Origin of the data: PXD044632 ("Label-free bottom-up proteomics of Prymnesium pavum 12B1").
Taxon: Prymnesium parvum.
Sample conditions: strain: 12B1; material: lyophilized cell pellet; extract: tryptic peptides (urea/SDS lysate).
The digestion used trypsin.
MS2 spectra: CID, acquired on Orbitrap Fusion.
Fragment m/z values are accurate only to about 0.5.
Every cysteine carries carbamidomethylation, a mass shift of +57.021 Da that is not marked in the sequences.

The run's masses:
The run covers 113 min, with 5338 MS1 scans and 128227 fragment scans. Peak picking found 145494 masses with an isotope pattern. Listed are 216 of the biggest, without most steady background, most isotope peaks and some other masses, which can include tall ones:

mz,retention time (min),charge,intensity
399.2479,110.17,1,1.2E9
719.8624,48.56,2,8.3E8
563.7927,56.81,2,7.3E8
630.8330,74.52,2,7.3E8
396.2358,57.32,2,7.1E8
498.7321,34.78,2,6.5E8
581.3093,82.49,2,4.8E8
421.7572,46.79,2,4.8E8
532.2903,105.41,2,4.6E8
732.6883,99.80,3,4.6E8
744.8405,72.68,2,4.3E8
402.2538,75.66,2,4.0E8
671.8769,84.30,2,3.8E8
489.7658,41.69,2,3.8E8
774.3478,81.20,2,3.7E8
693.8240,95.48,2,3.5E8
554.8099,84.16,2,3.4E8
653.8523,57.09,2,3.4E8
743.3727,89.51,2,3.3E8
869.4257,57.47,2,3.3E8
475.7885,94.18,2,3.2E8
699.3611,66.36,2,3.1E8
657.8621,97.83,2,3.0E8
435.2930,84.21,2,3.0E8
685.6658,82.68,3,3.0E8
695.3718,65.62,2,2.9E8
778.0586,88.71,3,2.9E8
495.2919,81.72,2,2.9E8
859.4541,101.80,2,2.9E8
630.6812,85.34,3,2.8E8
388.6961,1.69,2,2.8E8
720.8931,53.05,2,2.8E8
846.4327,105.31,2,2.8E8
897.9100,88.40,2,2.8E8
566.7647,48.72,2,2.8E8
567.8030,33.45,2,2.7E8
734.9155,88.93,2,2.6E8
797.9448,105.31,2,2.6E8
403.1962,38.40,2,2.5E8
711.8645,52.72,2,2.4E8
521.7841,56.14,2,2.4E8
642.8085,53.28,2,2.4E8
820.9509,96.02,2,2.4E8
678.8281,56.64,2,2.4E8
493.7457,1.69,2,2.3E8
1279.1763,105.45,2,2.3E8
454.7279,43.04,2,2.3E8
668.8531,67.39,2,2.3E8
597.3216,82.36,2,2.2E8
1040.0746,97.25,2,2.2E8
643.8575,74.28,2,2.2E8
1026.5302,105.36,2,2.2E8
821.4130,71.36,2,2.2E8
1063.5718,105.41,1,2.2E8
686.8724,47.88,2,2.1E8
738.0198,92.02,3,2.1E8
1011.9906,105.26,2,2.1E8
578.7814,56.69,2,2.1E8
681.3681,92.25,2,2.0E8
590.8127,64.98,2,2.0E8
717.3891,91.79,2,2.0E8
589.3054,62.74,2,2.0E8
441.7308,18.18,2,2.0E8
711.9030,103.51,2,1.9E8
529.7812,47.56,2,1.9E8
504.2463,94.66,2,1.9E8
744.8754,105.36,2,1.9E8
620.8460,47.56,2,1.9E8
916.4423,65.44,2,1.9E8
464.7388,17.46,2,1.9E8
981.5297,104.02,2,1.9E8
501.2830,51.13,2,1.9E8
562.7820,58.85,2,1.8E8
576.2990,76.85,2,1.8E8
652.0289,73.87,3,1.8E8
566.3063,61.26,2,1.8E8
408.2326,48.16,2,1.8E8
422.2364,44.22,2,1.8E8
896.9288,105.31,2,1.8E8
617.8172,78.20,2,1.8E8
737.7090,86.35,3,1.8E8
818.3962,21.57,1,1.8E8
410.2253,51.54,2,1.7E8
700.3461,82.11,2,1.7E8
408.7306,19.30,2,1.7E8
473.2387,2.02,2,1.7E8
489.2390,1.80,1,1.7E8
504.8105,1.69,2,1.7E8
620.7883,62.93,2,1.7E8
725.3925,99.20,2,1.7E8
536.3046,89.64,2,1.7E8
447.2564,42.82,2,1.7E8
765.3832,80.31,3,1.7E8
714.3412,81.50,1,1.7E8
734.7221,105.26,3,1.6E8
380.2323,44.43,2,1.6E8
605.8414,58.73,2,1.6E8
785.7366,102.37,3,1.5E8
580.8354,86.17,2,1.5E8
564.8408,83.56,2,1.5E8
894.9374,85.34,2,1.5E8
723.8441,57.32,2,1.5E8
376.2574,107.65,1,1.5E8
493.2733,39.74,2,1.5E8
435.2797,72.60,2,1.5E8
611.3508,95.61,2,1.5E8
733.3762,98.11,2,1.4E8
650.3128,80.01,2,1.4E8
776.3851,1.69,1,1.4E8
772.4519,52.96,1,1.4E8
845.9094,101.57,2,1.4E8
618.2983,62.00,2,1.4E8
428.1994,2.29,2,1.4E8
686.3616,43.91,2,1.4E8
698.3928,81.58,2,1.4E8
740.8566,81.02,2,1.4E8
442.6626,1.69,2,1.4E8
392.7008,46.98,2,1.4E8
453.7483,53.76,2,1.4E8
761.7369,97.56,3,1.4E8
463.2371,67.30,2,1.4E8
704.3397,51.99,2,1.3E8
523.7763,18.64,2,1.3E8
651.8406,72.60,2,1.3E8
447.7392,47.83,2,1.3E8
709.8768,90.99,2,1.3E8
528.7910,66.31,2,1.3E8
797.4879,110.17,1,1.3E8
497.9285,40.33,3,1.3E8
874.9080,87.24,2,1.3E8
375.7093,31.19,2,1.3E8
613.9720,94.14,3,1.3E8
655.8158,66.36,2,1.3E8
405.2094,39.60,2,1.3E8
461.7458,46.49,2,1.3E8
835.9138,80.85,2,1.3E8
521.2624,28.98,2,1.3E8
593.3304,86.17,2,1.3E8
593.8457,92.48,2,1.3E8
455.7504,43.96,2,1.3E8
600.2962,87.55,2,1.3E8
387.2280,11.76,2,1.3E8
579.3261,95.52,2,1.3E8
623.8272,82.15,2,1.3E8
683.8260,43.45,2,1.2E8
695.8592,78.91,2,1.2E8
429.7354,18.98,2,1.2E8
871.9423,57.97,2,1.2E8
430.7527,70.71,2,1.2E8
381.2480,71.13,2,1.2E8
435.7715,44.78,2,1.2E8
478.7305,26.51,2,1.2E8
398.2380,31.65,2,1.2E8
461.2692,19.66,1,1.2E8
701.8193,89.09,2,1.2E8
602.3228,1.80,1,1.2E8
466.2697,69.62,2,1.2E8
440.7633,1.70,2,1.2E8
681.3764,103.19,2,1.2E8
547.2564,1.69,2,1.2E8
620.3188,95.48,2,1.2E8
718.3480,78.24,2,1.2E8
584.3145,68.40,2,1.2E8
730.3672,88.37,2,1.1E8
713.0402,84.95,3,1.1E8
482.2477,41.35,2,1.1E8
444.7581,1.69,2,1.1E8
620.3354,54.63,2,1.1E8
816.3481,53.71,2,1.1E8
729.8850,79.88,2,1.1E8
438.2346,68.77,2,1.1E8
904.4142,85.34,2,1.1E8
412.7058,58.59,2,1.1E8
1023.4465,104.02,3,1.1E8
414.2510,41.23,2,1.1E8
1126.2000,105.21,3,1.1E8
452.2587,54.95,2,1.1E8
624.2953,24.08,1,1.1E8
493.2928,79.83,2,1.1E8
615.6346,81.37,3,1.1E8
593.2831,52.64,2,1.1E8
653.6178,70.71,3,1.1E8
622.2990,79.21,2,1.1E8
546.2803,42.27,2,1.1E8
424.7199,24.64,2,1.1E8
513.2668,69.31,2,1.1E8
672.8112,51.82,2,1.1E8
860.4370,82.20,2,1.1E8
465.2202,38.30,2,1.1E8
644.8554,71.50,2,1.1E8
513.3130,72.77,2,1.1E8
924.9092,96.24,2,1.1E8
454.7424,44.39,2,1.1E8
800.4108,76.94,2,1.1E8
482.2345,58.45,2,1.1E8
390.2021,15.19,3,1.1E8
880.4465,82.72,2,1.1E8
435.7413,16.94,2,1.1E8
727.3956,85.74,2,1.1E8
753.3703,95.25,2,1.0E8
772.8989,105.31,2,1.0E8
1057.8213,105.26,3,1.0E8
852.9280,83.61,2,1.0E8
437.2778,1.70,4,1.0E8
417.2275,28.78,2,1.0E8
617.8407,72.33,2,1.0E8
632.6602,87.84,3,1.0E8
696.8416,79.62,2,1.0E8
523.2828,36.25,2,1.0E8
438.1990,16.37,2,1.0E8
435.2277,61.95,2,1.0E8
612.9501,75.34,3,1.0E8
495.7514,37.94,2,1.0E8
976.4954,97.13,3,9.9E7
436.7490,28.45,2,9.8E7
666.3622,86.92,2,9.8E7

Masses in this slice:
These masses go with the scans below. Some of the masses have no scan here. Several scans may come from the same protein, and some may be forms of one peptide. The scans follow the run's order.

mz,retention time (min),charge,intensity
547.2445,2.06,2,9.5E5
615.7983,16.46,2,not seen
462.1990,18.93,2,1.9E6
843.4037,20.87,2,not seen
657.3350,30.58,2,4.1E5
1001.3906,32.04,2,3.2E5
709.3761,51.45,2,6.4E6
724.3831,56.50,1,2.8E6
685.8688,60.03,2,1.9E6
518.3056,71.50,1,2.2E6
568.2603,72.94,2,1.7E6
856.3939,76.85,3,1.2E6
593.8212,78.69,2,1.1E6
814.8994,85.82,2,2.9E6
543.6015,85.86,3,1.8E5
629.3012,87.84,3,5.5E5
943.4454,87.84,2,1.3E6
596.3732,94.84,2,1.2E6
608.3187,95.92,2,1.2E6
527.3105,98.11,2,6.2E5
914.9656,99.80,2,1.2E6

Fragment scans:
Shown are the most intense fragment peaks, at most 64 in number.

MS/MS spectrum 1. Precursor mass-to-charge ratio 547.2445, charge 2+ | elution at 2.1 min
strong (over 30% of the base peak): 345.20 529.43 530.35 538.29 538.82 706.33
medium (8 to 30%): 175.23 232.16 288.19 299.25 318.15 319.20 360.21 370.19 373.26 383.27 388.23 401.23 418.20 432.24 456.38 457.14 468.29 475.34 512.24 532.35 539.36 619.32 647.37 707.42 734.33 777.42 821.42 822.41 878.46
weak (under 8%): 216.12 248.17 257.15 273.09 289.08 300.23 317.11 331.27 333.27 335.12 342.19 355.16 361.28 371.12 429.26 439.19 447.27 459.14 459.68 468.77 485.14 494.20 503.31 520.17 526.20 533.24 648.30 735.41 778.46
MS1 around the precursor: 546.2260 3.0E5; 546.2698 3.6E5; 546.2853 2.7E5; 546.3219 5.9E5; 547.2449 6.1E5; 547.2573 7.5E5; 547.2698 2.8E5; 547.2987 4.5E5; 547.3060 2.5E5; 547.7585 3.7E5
First choice: SANSSNDSVGR 99%
Peak labels:
- 175.23: y1
- 232.16: y2
- 273.09: b3
- 331.27: y3
- 342.19: b4-18
- 360.21: b4
- 401.23: y4-17
- 418.20: y4
- 429.26: b5-18
- 447.27: b5
- 468.29: y9^2+
- 538.29: parent-18^2+
- 647.37: y6
- 734.33: y7
- 821.42: y8
- 822.41: y8 isotope

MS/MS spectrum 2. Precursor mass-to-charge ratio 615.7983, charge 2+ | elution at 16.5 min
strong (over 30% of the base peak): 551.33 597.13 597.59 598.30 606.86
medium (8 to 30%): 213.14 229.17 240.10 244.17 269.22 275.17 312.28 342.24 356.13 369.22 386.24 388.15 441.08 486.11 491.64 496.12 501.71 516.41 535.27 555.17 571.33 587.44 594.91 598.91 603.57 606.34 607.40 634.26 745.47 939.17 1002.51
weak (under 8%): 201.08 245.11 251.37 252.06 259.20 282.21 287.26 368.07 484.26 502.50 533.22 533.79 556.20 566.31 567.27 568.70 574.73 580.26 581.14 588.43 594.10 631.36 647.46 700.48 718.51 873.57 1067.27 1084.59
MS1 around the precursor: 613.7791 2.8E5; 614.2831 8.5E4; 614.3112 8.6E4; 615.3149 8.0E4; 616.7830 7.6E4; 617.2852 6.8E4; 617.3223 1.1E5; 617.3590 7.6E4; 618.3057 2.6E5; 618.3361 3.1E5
First choice: VEEQNQDLQK 99%
Peak labels:
- 201.08: a2
- 229.17: b2
- 275.17: y2
- 388.15: y3
- 486.11: b4
- 501.71: y8^2+
- 566.31: y9^2+
- 606.86: parent-18^2+
- 631.36: y5
- 745.47: y6
- 873.57: y7
- 1002.51: y8
- 1084.59: b9

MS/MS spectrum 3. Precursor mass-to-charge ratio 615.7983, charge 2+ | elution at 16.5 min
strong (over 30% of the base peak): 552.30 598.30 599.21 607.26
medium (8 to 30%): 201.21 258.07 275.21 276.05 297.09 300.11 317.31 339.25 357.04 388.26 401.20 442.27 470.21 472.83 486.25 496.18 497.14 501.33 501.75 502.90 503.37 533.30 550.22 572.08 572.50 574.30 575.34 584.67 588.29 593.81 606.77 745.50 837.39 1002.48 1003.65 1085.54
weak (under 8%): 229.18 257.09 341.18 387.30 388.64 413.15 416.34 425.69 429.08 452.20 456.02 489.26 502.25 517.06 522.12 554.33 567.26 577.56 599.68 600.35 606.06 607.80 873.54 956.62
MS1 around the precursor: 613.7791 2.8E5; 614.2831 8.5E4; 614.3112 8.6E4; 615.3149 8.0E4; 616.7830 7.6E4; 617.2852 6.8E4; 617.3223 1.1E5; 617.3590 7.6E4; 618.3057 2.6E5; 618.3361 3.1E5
The same precursor as scan 2 and at about the same time. Recurring here: scan 2's b2, b4, y2, y3, y6, y7, y8 and y8^2+.
First choice: VEEQNQDLQK 99%
Peak labels:
- 201.21: a2
- 229.18: b2
- 257.09: y2-18
- 275.21: y2
- 341.18: b3-17
- 388.26: y3
- 486.25: b4
- 501.75: y8^2+
- 503.37: y4
- 607.26: parent-18^2+
- 745.50: y6
- 873.54: y7
- 1002.48: y8
- 1003.65: y8 isotope

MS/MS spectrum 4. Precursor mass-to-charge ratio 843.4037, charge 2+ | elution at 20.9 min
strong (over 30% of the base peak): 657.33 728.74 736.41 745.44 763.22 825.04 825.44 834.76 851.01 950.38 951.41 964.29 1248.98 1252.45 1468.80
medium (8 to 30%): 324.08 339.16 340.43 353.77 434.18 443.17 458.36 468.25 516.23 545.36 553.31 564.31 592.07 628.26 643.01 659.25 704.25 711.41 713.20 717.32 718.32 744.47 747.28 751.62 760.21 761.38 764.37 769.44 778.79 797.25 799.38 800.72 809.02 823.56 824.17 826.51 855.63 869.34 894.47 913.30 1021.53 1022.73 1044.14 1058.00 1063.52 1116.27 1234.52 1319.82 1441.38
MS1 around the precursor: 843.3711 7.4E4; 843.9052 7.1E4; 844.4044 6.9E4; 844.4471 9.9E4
First choice: ASAHAGQLGGTATETDAK 99%
Peak labels:
- 339.16: a4
- 434.18: y4
- 717.32: y7-18
- 728.74: y15^2+
- 736.41: b8
- 834.76: parent-18^2+
- 950.38: y10
- 1063.52: y11
- 1234.52: b14-18
- 1252.45: b14
- 1319.82: y14
- 1468.80: b16

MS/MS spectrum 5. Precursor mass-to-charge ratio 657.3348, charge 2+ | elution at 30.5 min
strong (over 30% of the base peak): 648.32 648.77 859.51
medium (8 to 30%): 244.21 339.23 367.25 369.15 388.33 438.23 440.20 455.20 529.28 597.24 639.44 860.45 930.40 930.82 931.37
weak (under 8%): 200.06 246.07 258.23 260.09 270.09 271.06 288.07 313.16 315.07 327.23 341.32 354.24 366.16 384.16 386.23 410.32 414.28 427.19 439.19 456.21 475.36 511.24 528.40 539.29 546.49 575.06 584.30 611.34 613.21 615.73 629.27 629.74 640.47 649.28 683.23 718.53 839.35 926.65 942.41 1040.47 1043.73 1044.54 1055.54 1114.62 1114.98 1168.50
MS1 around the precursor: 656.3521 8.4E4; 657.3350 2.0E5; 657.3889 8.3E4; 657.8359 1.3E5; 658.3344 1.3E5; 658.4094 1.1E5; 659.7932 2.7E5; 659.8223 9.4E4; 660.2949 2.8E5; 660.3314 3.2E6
First choice: QAALAPESASPSGK 99%
Peak labels:
- 200.06: b2
- 366.16: b4-18
- 367.25: b4-17
- 384.16: b4
- 388.33: y4
- 438.23: b5-17
- 439.19: b5-17 isotope
- 455.20: b5
- 456.21: b5 isotope
- 475.36: y5
- 528.40: y6-18
- 529.28: y6-17
- 546.49: y6
- 648.32: parent-18^2+
- 839.35: b9
- 859.51: y9
- 860.45: y9 isotope
- 926.65: b10
- 930.40: y10
- 1043.73: y11
- 1044.54: y11 isotope
- 1114.62: y12

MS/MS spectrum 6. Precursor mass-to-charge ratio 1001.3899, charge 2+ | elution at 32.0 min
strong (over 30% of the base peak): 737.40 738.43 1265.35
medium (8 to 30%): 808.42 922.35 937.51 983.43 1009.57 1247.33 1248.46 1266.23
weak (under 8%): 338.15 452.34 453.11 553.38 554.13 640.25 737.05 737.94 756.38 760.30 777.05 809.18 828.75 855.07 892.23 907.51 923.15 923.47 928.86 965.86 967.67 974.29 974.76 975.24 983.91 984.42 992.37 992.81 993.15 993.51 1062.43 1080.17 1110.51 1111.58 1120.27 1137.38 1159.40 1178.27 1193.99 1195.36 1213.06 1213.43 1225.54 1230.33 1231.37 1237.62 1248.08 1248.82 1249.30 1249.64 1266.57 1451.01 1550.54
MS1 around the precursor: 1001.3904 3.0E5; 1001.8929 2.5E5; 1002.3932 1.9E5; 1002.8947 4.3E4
First choice: GASNGDCDDTSNAPSTNYR 99%
Peak labels:
- 338.15: y2
- 452.34: y3
- 553.38: y4
- 640.25: y5
- 737.40: y6
- 760.30: b8-17
- 808.42: y7
- 892.23: b9
- 922.35: y8
- 923.15: y8 isotope
- 937.51: y17^2+
- 975.24: b10-18
- 1009.57: y9
- 1062.43: b11-18
- 1110.51: y10
- 1111.58: y10 isotope
- 1225.54: y11
- 1247.33: b13-18
- 1248.46: b13-17
- 1265.35: b13
- 1266.23: b13 isotope
- 1550.54: b16

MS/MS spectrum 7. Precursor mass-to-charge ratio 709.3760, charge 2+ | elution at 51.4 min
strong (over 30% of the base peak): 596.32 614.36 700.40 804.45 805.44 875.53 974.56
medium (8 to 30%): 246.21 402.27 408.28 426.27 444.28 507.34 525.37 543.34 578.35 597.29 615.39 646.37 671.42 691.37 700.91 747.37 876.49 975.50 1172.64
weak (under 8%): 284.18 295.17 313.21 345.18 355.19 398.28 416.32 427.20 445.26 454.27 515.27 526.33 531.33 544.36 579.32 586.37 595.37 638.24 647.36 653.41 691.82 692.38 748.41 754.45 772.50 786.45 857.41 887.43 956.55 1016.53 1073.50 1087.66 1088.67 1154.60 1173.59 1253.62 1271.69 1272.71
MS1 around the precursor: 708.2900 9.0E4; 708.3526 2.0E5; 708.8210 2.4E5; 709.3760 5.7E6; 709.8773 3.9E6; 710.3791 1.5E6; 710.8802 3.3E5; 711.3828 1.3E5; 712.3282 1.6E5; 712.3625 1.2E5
First choice: AASTIVAGTDEGVVK 99%
Peak labels:
- 246.21: y2
- 313.21: b4-18
- 345.18: y3
- 402.27: y4
- 416.32: a5
- 426.27: b5-18
- 427.20: b5-18 isotope
- 444.28: b5
- 445.26: b5 isotope
- 515.27: a6
- 525.37: b6-18
- 531.33: y5
- 543.34: b6
- 596.32: b7-18
- 597.29: b7-18 isotope
- 614.36: b7
- 615.39: b7 isotope
- 646.37: y6
- 647.36: y6 isotope
- 653.41: b8-18
- 671.42: b8
- 700.40: parent-18^2+
- 747.37: y7
- 748.41: y7 isotope
- 754.45: b9-18
- 772.50: b9
- 786.45: y8-18
- 804.45: y8
- 805.44: y8 isotope
- 857.41: y9-18
- 875.53: y9
- 876.49: y9 isotope
- 887.43: b10
- 956.55: y10-18
- 974.56: y10
- 975.50: y10 isotope
- 1016.53: b11
- 1073.50: b12
- 1087.66: y11
- 1088.67: y11 isotope
- 1154.60: b13-18
- 1172.64: b13
- 1173.59: b13 isotope
- 1253.62: b14-18
- 1271.69: b14
- 1272.71: b14 isotope

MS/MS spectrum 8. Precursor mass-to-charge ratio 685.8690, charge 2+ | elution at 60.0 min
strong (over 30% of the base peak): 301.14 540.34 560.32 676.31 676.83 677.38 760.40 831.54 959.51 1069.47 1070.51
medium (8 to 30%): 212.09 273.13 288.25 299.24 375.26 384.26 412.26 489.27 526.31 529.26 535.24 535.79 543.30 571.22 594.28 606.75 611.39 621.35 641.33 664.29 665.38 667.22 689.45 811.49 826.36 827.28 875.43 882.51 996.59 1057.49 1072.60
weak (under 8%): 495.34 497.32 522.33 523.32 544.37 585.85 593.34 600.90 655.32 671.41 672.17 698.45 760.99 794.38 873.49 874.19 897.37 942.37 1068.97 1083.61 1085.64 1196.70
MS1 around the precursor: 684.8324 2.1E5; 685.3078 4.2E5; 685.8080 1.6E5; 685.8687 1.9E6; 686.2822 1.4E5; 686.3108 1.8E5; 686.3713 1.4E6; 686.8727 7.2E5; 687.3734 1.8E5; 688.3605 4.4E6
First choice: LGQLQAAEANSLR 99%
Peak labels:
- 288.25: y2
- 299.24: b3
- 375.26: y3
- 384.26: a4
- 412.26: b4
- 489.27: y4
- 522.33: b5-18
- 523.32: b5-17
- 540.34: b5
- 543.30: y5-17
- 544.37: y5-17 isotope
- 560.32: y5
- 593.34: b6-18
- 594.28: b6-17
- 600.90: y11^2+
- 611.39: b6
- 665.38: b7-17
- 671.41: y6-18
- 676.83: parent-18^2+
- 689.45: y6
- 760.40: y7
- 794.38: b8-17
- 811.49: b8
- 831.54: y8
- 882.51: b9
- 959.51: y9
- 996.59: b10
- 1072.60: y10
- 1083.61: b11
- 1196.70: b12

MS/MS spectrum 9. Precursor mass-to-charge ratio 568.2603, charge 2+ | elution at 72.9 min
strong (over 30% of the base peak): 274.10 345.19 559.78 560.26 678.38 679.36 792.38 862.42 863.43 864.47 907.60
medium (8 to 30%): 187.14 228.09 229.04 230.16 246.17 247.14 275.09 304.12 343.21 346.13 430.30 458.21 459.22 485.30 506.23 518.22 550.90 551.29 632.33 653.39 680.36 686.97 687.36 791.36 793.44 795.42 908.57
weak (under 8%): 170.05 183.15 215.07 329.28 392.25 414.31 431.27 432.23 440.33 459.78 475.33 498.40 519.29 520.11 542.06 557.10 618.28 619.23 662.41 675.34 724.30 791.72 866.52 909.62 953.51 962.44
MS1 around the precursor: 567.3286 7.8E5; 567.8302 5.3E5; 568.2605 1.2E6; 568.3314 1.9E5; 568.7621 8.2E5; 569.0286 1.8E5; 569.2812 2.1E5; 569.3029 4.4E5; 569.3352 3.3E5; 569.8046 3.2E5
First choice: SWAICDVER 99%
Peak labels:
- 246.17: a2
- 274.10: b2
- 304.12: y2
- 345.19: b3
- 440.33: b4-18
- 458.21: b4
- 518.22: y4
- 618.28: b5
- 678.38: y5
- 791.36: y6
- 862.42: y7

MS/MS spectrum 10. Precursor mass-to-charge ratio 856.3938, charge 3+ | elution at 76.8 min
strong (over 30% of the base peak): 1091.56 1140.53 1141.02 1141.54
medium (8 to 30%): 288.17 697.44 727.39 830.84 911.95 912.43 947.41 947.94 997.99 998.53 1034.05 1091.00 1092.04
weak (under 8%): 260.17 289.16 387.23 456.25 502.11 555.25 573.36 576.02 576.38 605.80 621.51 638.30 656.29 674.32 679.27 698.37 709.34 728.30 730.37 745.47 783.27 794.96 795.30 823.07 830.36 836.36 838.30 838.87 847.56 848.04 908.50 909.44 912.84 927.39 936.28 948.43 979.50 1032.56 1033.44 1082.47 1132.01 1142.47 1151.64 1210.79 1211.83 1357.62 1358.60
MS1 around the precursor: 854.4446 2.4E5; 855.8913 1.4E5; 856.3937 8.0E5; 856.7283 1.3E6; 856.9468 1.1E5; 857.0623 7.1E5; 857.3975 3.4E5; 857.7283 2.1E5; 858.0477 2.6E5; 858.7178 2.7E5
First choice: TWVDATAYADCTDQQQRPELAK 90%
Peak labels:
- 260.17: a2
- 288.17: b2
- 387.23: b3
- 502.11: b4
- 555.25: b5-18
- 573.36: b5
- 656.29: b6-18
- 674.32: b6
- 745.47: b7
- 794.96: y13^2+
- 830.84: y14^2+
- 908.50: b8
- 911.95: y15^2+
- 947.94: y16^2+
- 979.50: b9
- 997.99: y17^2+
- 1033.44: y18^2+
- 1091.00: y19^2+
- 1141.02: y20^2+

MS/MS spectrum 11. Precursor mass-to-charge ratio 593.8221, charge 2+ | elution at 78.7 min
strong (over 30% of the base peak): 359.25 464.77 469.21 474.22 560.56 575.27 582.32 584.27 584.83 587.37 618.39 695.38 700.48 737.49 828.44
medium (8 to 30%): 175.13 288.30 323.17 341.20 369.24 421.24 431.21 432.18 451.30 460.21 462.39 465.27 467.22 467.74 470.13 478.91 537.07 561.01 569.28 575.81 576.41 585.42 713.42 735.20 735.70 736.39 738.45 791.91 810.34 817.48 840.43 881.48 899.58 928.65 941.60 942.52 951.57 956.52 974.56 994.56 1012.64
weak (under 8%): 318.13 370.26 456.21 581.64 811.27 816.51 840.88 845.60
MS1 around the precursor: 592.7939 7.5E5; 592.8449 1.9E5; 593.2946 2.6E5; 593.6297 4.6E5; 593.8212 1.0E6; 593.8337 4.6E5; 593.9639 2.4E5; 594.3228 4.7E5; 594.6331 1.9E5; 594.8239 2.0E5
First choice: ETQQLLDALR 99%
Peak labels:
- 175.13: y1
- 288.30: y2
- 341.20: b3-18
- 359.25: y3
- 456.21: y4-18
- 469.21: b4-18
- 474.22: y4
- 478.91: y8^2+
- 582.32: b5-18
- 584.83: parent-18^2+
- 587.37: y5
- 695.38: b6-18
- 700.48: y6
- 713.42: b6
- 810.34: b7-18
- 828.44: y7 or b7
- 881.48: b8-18
- 899.58: b8
- 956.52: y8
- 994.56: b9-18
- 1012.64: b9

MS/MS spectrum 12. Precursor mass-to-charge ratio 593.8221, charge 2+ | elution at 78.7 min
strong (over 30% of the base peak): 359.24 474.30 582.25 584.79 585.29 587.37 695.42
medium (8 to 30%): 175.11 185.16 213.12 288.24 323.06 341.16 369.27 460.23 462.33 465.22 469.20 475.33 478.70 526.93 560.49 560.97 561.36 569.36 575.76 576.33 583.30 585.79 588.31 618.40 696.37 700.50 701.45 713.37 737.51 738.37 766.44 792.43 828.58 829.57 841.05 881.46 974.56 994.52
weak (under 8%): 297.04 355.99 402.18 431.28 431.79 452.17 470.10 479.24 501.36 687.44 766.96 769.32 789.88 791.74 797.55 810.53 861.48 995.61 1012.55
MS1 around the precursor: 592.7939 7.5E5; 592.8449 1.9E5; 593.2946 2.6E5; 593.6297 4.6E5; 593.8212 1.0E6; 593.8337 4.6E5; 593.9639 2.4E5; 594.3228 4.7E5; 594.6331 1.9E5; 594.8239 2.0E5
The same precursor as scan 11 and at about the same time. The peaks in common include that scan's b6, b9, y1, y2, y4, y5 and y6.
First choice: ETQQLLDALR 99%
Peak labels:
- 175.11: y1
- 213.12: b2-18
- 288.24: y2
- 341.16: b3-18
- 359.24: y3 or b3
- 469.20: b4-18
- 470.10: b4-18 isotope
- 474.30: y4
- 475.33: y4 isotope
- 569.36: y5-18
- 582.25: b5-18
- 585.29: parent-18^2+
- 587.37: y5
- 588.31: y5 isotope
- 695.42: b6-18
- 700.50: y6
- 701.45: y6 isotope
- 713.37: b6
- 828.58: y7
- 829.57: y7 isotope
- 881.46: b8-18
- 994.52: b9-18
- 1012.55: b9

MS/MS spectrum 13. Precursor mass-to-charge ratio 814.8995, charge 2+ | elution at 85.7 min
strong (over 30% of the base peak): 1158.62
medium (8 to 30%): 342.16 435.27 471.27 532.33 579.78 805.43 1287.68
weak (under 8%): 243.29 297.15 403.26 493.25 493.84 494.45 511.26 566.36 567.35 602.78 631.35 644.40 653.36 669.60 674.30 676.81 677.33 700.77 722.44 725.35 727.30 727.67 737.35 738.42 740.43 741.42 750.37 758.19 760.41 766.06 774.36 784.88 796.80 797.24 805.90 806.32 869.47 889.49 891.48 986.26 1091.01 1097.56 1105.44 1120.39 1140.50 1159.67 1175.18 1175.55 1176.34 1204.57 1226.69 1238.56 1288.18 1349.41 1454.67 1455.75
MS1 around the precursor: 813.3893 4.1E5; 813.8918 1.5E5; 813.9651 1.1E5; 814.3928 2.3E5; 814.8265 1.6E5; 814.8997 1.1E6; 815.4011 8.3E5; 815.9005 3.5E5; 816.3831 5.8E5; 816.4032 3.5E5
First choice: DLIEPTAEEVEEVR 99%
Peak labels:
- 342.16: b3
- 403.26: y3
- 471.27: b4
- 532.33: y4
- 579.78: y10^2+
- 631.35: y5
- 644.40: y11^2+
- 722.44: b7-18
- 740.43: b7
- 741.42: b7 isotope
- 760.41: y6
- 805.43: parent-18^2+
- 869.47: b8
- 889.49: y7
- 1097.56: b10
- 1140.50: y10-18
- 1158.62: y10
- 1159.67: y10 isotope
- 1226.69: b11
- 1287.68: y11
- 1454.67: b13
- 1455.75: b13 isotope

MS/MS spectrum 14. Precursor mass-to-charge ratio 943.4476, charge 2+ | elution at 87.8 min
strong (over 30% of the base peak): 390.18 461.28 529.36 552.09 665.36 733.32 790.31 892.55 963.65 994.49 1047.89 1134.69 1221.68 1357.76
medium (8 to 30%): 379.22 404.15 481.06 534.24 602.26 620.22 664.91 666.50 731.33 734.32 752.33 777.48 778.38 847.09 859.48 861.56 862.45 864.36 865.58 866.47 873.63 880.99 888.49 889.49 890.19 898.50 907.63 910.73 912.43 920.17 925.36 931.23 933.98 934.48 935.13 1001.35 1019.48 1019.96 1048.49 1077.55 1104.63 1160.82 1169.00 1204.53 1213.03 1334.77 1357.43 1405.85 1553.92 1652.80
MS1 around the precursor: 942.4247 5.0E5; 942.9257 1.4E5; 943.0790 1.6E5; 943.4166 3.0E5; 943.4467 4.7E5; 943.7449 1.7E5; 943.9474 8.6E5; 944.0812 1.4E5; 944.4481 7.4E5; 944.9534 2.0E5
First choice: [Acetyl]-MFCAISGNAPEHPVVSK 99%
Peak labels:
- 529.36: y5
- 534.24: b4-18
- 552.09: b4
- 665.36: b5
- 666.50: y6
- 752.33: b6
- 777.48: y7-18 or b14^2+
- 778.38: y7-17
- 892.55: y8
- 934.48: parent-18^2+
- 963.65: y9
- 994.49: b9
- 1077.55: y10
- 1134.69: y11
- 1221.68: y12
- 1334.77: y13
- 1357.76: b12
- 1405.85: y14
- 1652.80: b15

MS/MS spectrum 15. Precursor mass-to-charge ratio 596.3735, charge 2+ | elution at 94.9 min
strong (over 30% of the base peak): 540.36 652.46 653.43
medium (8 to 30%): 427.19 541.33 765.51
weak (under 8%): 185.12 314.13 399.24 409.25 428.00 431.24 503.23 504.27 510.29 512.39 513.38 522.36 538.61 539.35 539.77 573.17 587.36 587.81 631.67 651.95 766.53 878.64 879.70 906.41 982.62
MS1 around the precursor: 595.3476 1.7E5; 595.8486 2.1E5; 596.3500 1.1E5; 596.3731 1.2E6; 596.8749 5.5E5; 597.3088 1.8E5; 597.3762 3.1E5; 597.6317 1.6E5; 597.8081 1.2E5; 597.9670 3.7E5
First choice: LAELLPPLVAR 99%
Peak labels:
- 185.12: b2
- 314.13: b3
- 409.25: b4-18
- 427.19: b4
- 428.00: b4 isotope
- 504.27: y9^2+
- 512.39: a5
- 522.36: b5-18
- 539.77: y10^2+
- 540.36: b5
- 541.33: b5 isotope
- 587.36: parent-18^2+
- 652.46: y6
- 653.43: y6 isotope
- 765.51: y7
- 766.53: y7 isotope
- 878.64: y8
- 879.70: y8 isotope

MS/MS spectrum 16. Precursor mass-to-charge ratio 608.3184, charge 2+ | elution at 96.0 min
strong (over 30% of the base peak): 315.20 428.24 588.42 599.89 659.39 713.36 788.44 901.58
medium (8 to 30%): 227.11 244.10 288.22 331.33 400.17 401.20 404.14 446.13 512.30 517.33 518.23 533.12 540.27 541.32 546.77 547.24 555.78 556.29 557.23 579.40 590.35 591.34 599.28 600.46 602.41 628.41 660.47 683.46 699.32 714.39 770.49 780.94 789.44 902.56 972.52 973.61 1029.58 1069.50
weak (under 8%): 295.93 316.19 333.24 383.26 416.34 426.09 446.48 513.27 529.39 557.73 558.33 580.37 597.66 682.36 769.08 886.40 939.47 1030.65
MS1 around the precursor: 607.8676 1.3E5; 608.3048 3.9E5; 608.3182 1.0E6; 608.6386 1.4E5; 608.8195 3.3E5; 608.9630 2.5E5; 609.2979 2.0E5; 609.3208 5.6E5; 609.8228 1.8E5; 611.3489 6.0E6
First choice: WGALEAAADALK 99%
Peak labels:
- 244.10: b2
- 315.20: b3
- 331.33: y3
- 400.17: a4
- 428.24: b4
- 517.33: y5
- 518.23: y5 isotope
- 529.39: a5
- 557.23: b5
- 588.42: y6
- 599.28: parent-18^2+
- 628.41: b6
- 659.39: y7
- 660.47: y7 isotope
- 682.36: b7-17
- 699.32: b7
- 770.49: b8
- 788.44: y8
- 789.44: y8 isotope
- 901.58: y9
- 902.56: y9 isotope
- 939.47: b10-17
- 972.52: y10
- 973.61: y10 isotope
- 1029.58: y11
- 1030.65: y11 isotope
- 1069.50: b11

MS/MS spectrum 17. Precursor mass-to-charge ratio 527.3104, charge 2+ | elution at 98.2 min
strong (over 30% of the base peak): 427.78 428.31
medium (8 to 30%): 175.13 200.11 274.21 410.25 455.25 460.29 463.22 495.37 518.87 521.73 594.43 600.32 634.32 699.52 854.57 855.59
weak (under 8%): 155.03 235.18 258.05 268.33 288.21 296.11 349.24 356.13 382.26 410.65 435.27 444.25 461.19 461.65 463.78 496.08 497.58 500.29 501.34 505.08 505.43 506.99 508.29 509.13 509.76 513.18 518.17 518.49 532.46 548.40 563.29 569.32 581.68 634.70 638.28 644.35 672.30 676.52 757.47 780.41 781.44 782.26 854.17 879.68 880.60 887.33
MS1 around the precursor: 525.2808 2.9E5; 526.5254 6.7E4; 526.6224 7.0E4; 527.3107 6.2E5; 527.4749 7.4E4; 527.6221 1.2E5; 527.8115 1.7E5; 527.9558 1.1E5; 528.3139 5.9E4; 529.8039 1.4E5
First choice: GAAPLLAWVR 99%
Peak labels:
- 175.13: y1
- 200.11: b3
- 274.21: y2
- 382.26: a5
- 410.25: b5
- 427.78: y7^2+
- 460.29: y3
- 461.19: y3 isotope
- 463.22: y8^2+
- 495.37: a6
- 505.43: b6-18
- 594.43: b7
- 644.35: y5
- 757.47: y6
- 780.41: b8
- 781.44: b8 isotope
- 854.57: y7
- 855.59: y7 isotope

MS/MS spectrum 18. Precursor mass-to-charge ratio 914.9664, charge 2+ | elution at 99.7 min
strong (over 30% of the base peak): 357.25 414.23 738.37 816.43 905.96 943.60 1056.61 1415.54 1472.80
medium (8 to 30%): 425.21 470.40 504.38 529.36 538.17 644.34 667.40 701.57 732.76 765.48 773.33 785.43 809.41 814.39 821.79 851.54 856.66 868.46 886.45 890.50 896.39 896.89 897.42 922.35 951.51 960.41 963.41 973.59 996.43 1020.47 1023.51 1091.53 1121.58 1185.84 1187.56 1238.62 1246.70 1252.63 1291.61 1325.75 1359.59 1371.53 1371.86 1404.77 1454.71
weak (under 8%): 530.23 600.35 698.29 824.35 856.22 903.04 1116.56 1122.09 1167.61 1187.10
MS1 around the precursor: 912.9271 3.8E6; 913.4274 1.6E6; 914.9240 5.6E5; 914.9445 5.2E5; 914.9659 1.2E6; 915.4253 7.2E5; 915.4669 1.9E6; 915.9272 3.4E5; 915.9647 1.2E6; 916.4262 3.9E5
First choice: CPVTGEELSASDLLPLK 99%
Peak labels:
- 357.25: y3 or b3
- 470.40: y4
- 644.34: b6
- 698.29: y6
- 773.33: b7
- 785.43: y7
- 856.66: y8
- 868.46: b8-18
- 886.45: b8
- 905.96: parent-18^2+
- 943.60: y9
- 973.59: b9
- 1056.61: y10
- 1167.61: y11-18
- 1185.84: y11
- 1246.70: b12
- 1359.59: b13
- 1371.86: y13
- 1454.71: b14-18
- 1472.80: y14

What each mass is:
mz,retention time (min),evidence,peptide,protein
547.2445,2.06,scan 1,SANSSNDSVGR,RGS domain-containing protein (A0AB34ILD9)
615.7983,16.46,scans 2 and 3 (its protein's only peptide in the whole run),VEEQNQDLQK,Autophagy-related protein 16 domain-containing protein (A0AB34JAA7) (rests on one peptide)
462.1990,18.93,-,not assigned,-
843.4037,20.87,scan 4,ASAHAGQLGGTATETDAK,Calponin-homology (CH) domain-containing protein (A0AB34ISG1)
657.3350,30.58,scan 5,QAALAPESASPSGK,Calponin-homology (CH) domain-containing protein (A0AB34ISG1)
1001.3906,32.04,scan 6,GASNGDCDDTSNAPSTNYR,Leishmanolysin-like peptidase (A0AB34J7K5)
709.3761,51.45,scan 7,AASTIVAGTDEGVVK,Pre-mRNA-processing factor 19 (A0AB34K155)
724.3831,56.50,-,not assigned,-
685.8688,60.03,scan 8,LGQLQAAEANSLR,Calponin-homology (CH) domain-containing protein (A0AB34ISG1)
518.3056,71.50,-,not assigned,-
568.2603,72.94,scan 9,SWAICDVER,Pre-mRNA-processing factor 19 (A0AB34K155)
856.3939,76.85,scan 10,TWVDATAYADCTDQQQRPELAK,RGS domain-containing protein (A0AB34ILD9)
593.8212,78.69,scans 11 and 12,ETQQLLDALR,Calponin-homology (CH) domain-containing protein (A0AB34ISG1)
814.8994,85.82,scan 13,DLIEPTAEEVEEVR,RGS domain-containing protein (A0AB34ILD9)
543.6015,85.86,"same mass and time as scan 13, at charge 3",DLIEPTAEEVEEVR,RGS domain-containing protein (A0AB34ILD9)
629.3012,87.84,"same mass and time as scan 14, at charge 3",[Acetyl]-MFCAISGNAPEHPVVSK,Pre-mRNA-processing factor 19 (A0AB34K155)
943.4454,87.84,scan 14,[Acetyl]-MFCAISGNAPEHPVVSK,Pre-mRNA-processing factor 19 (A0AB34K155)
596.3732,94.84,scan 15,LAELLPPLVAR,Calponin-homology (CH) domain-containing protein (A0AB34ISG1)
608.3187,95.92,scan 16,WGALEAAADALK,Calponin-homology (CH) domain-containing protein (A0AB34ISG1)
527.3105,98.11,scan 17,GAAPLLAWVR,Calponin-homology (CH) domain-containing protein (A0AB34ISG1)
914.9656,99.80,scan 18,CPVTGEELSASDLLPLK,Pre-mRNA-processing factor 19 (A0AB34K155)

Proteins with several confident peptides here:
- Scans 1, 10 and 13: 3 peptides of RGS domain-containing protein (AB1Y20_011006, A0AB34ILD9). These scans cover residues 94-104, 147-160 and 261-282 of its 385 residues.
- Scans 4, 5, 8, 11, 12, 15, 16 and 17: 7 peptides of Calponin-homology (CH) domain-containing protein (AB1Y20_010814, A0AB34ISG1). These scans cover residues 489-506, 560-571, 630-639, 707-719, 731-741, 762-771 and 774-787 of its 1544 residues.
- Scans 7, 9, 14 and 18: 4 peptides of Pre-mRNA-processing factor 19 (AB1Y20_015651, A0AB34K155). These scans cover residues 1-17, 37-53, 313-321 and 465-479 of its 485 residues.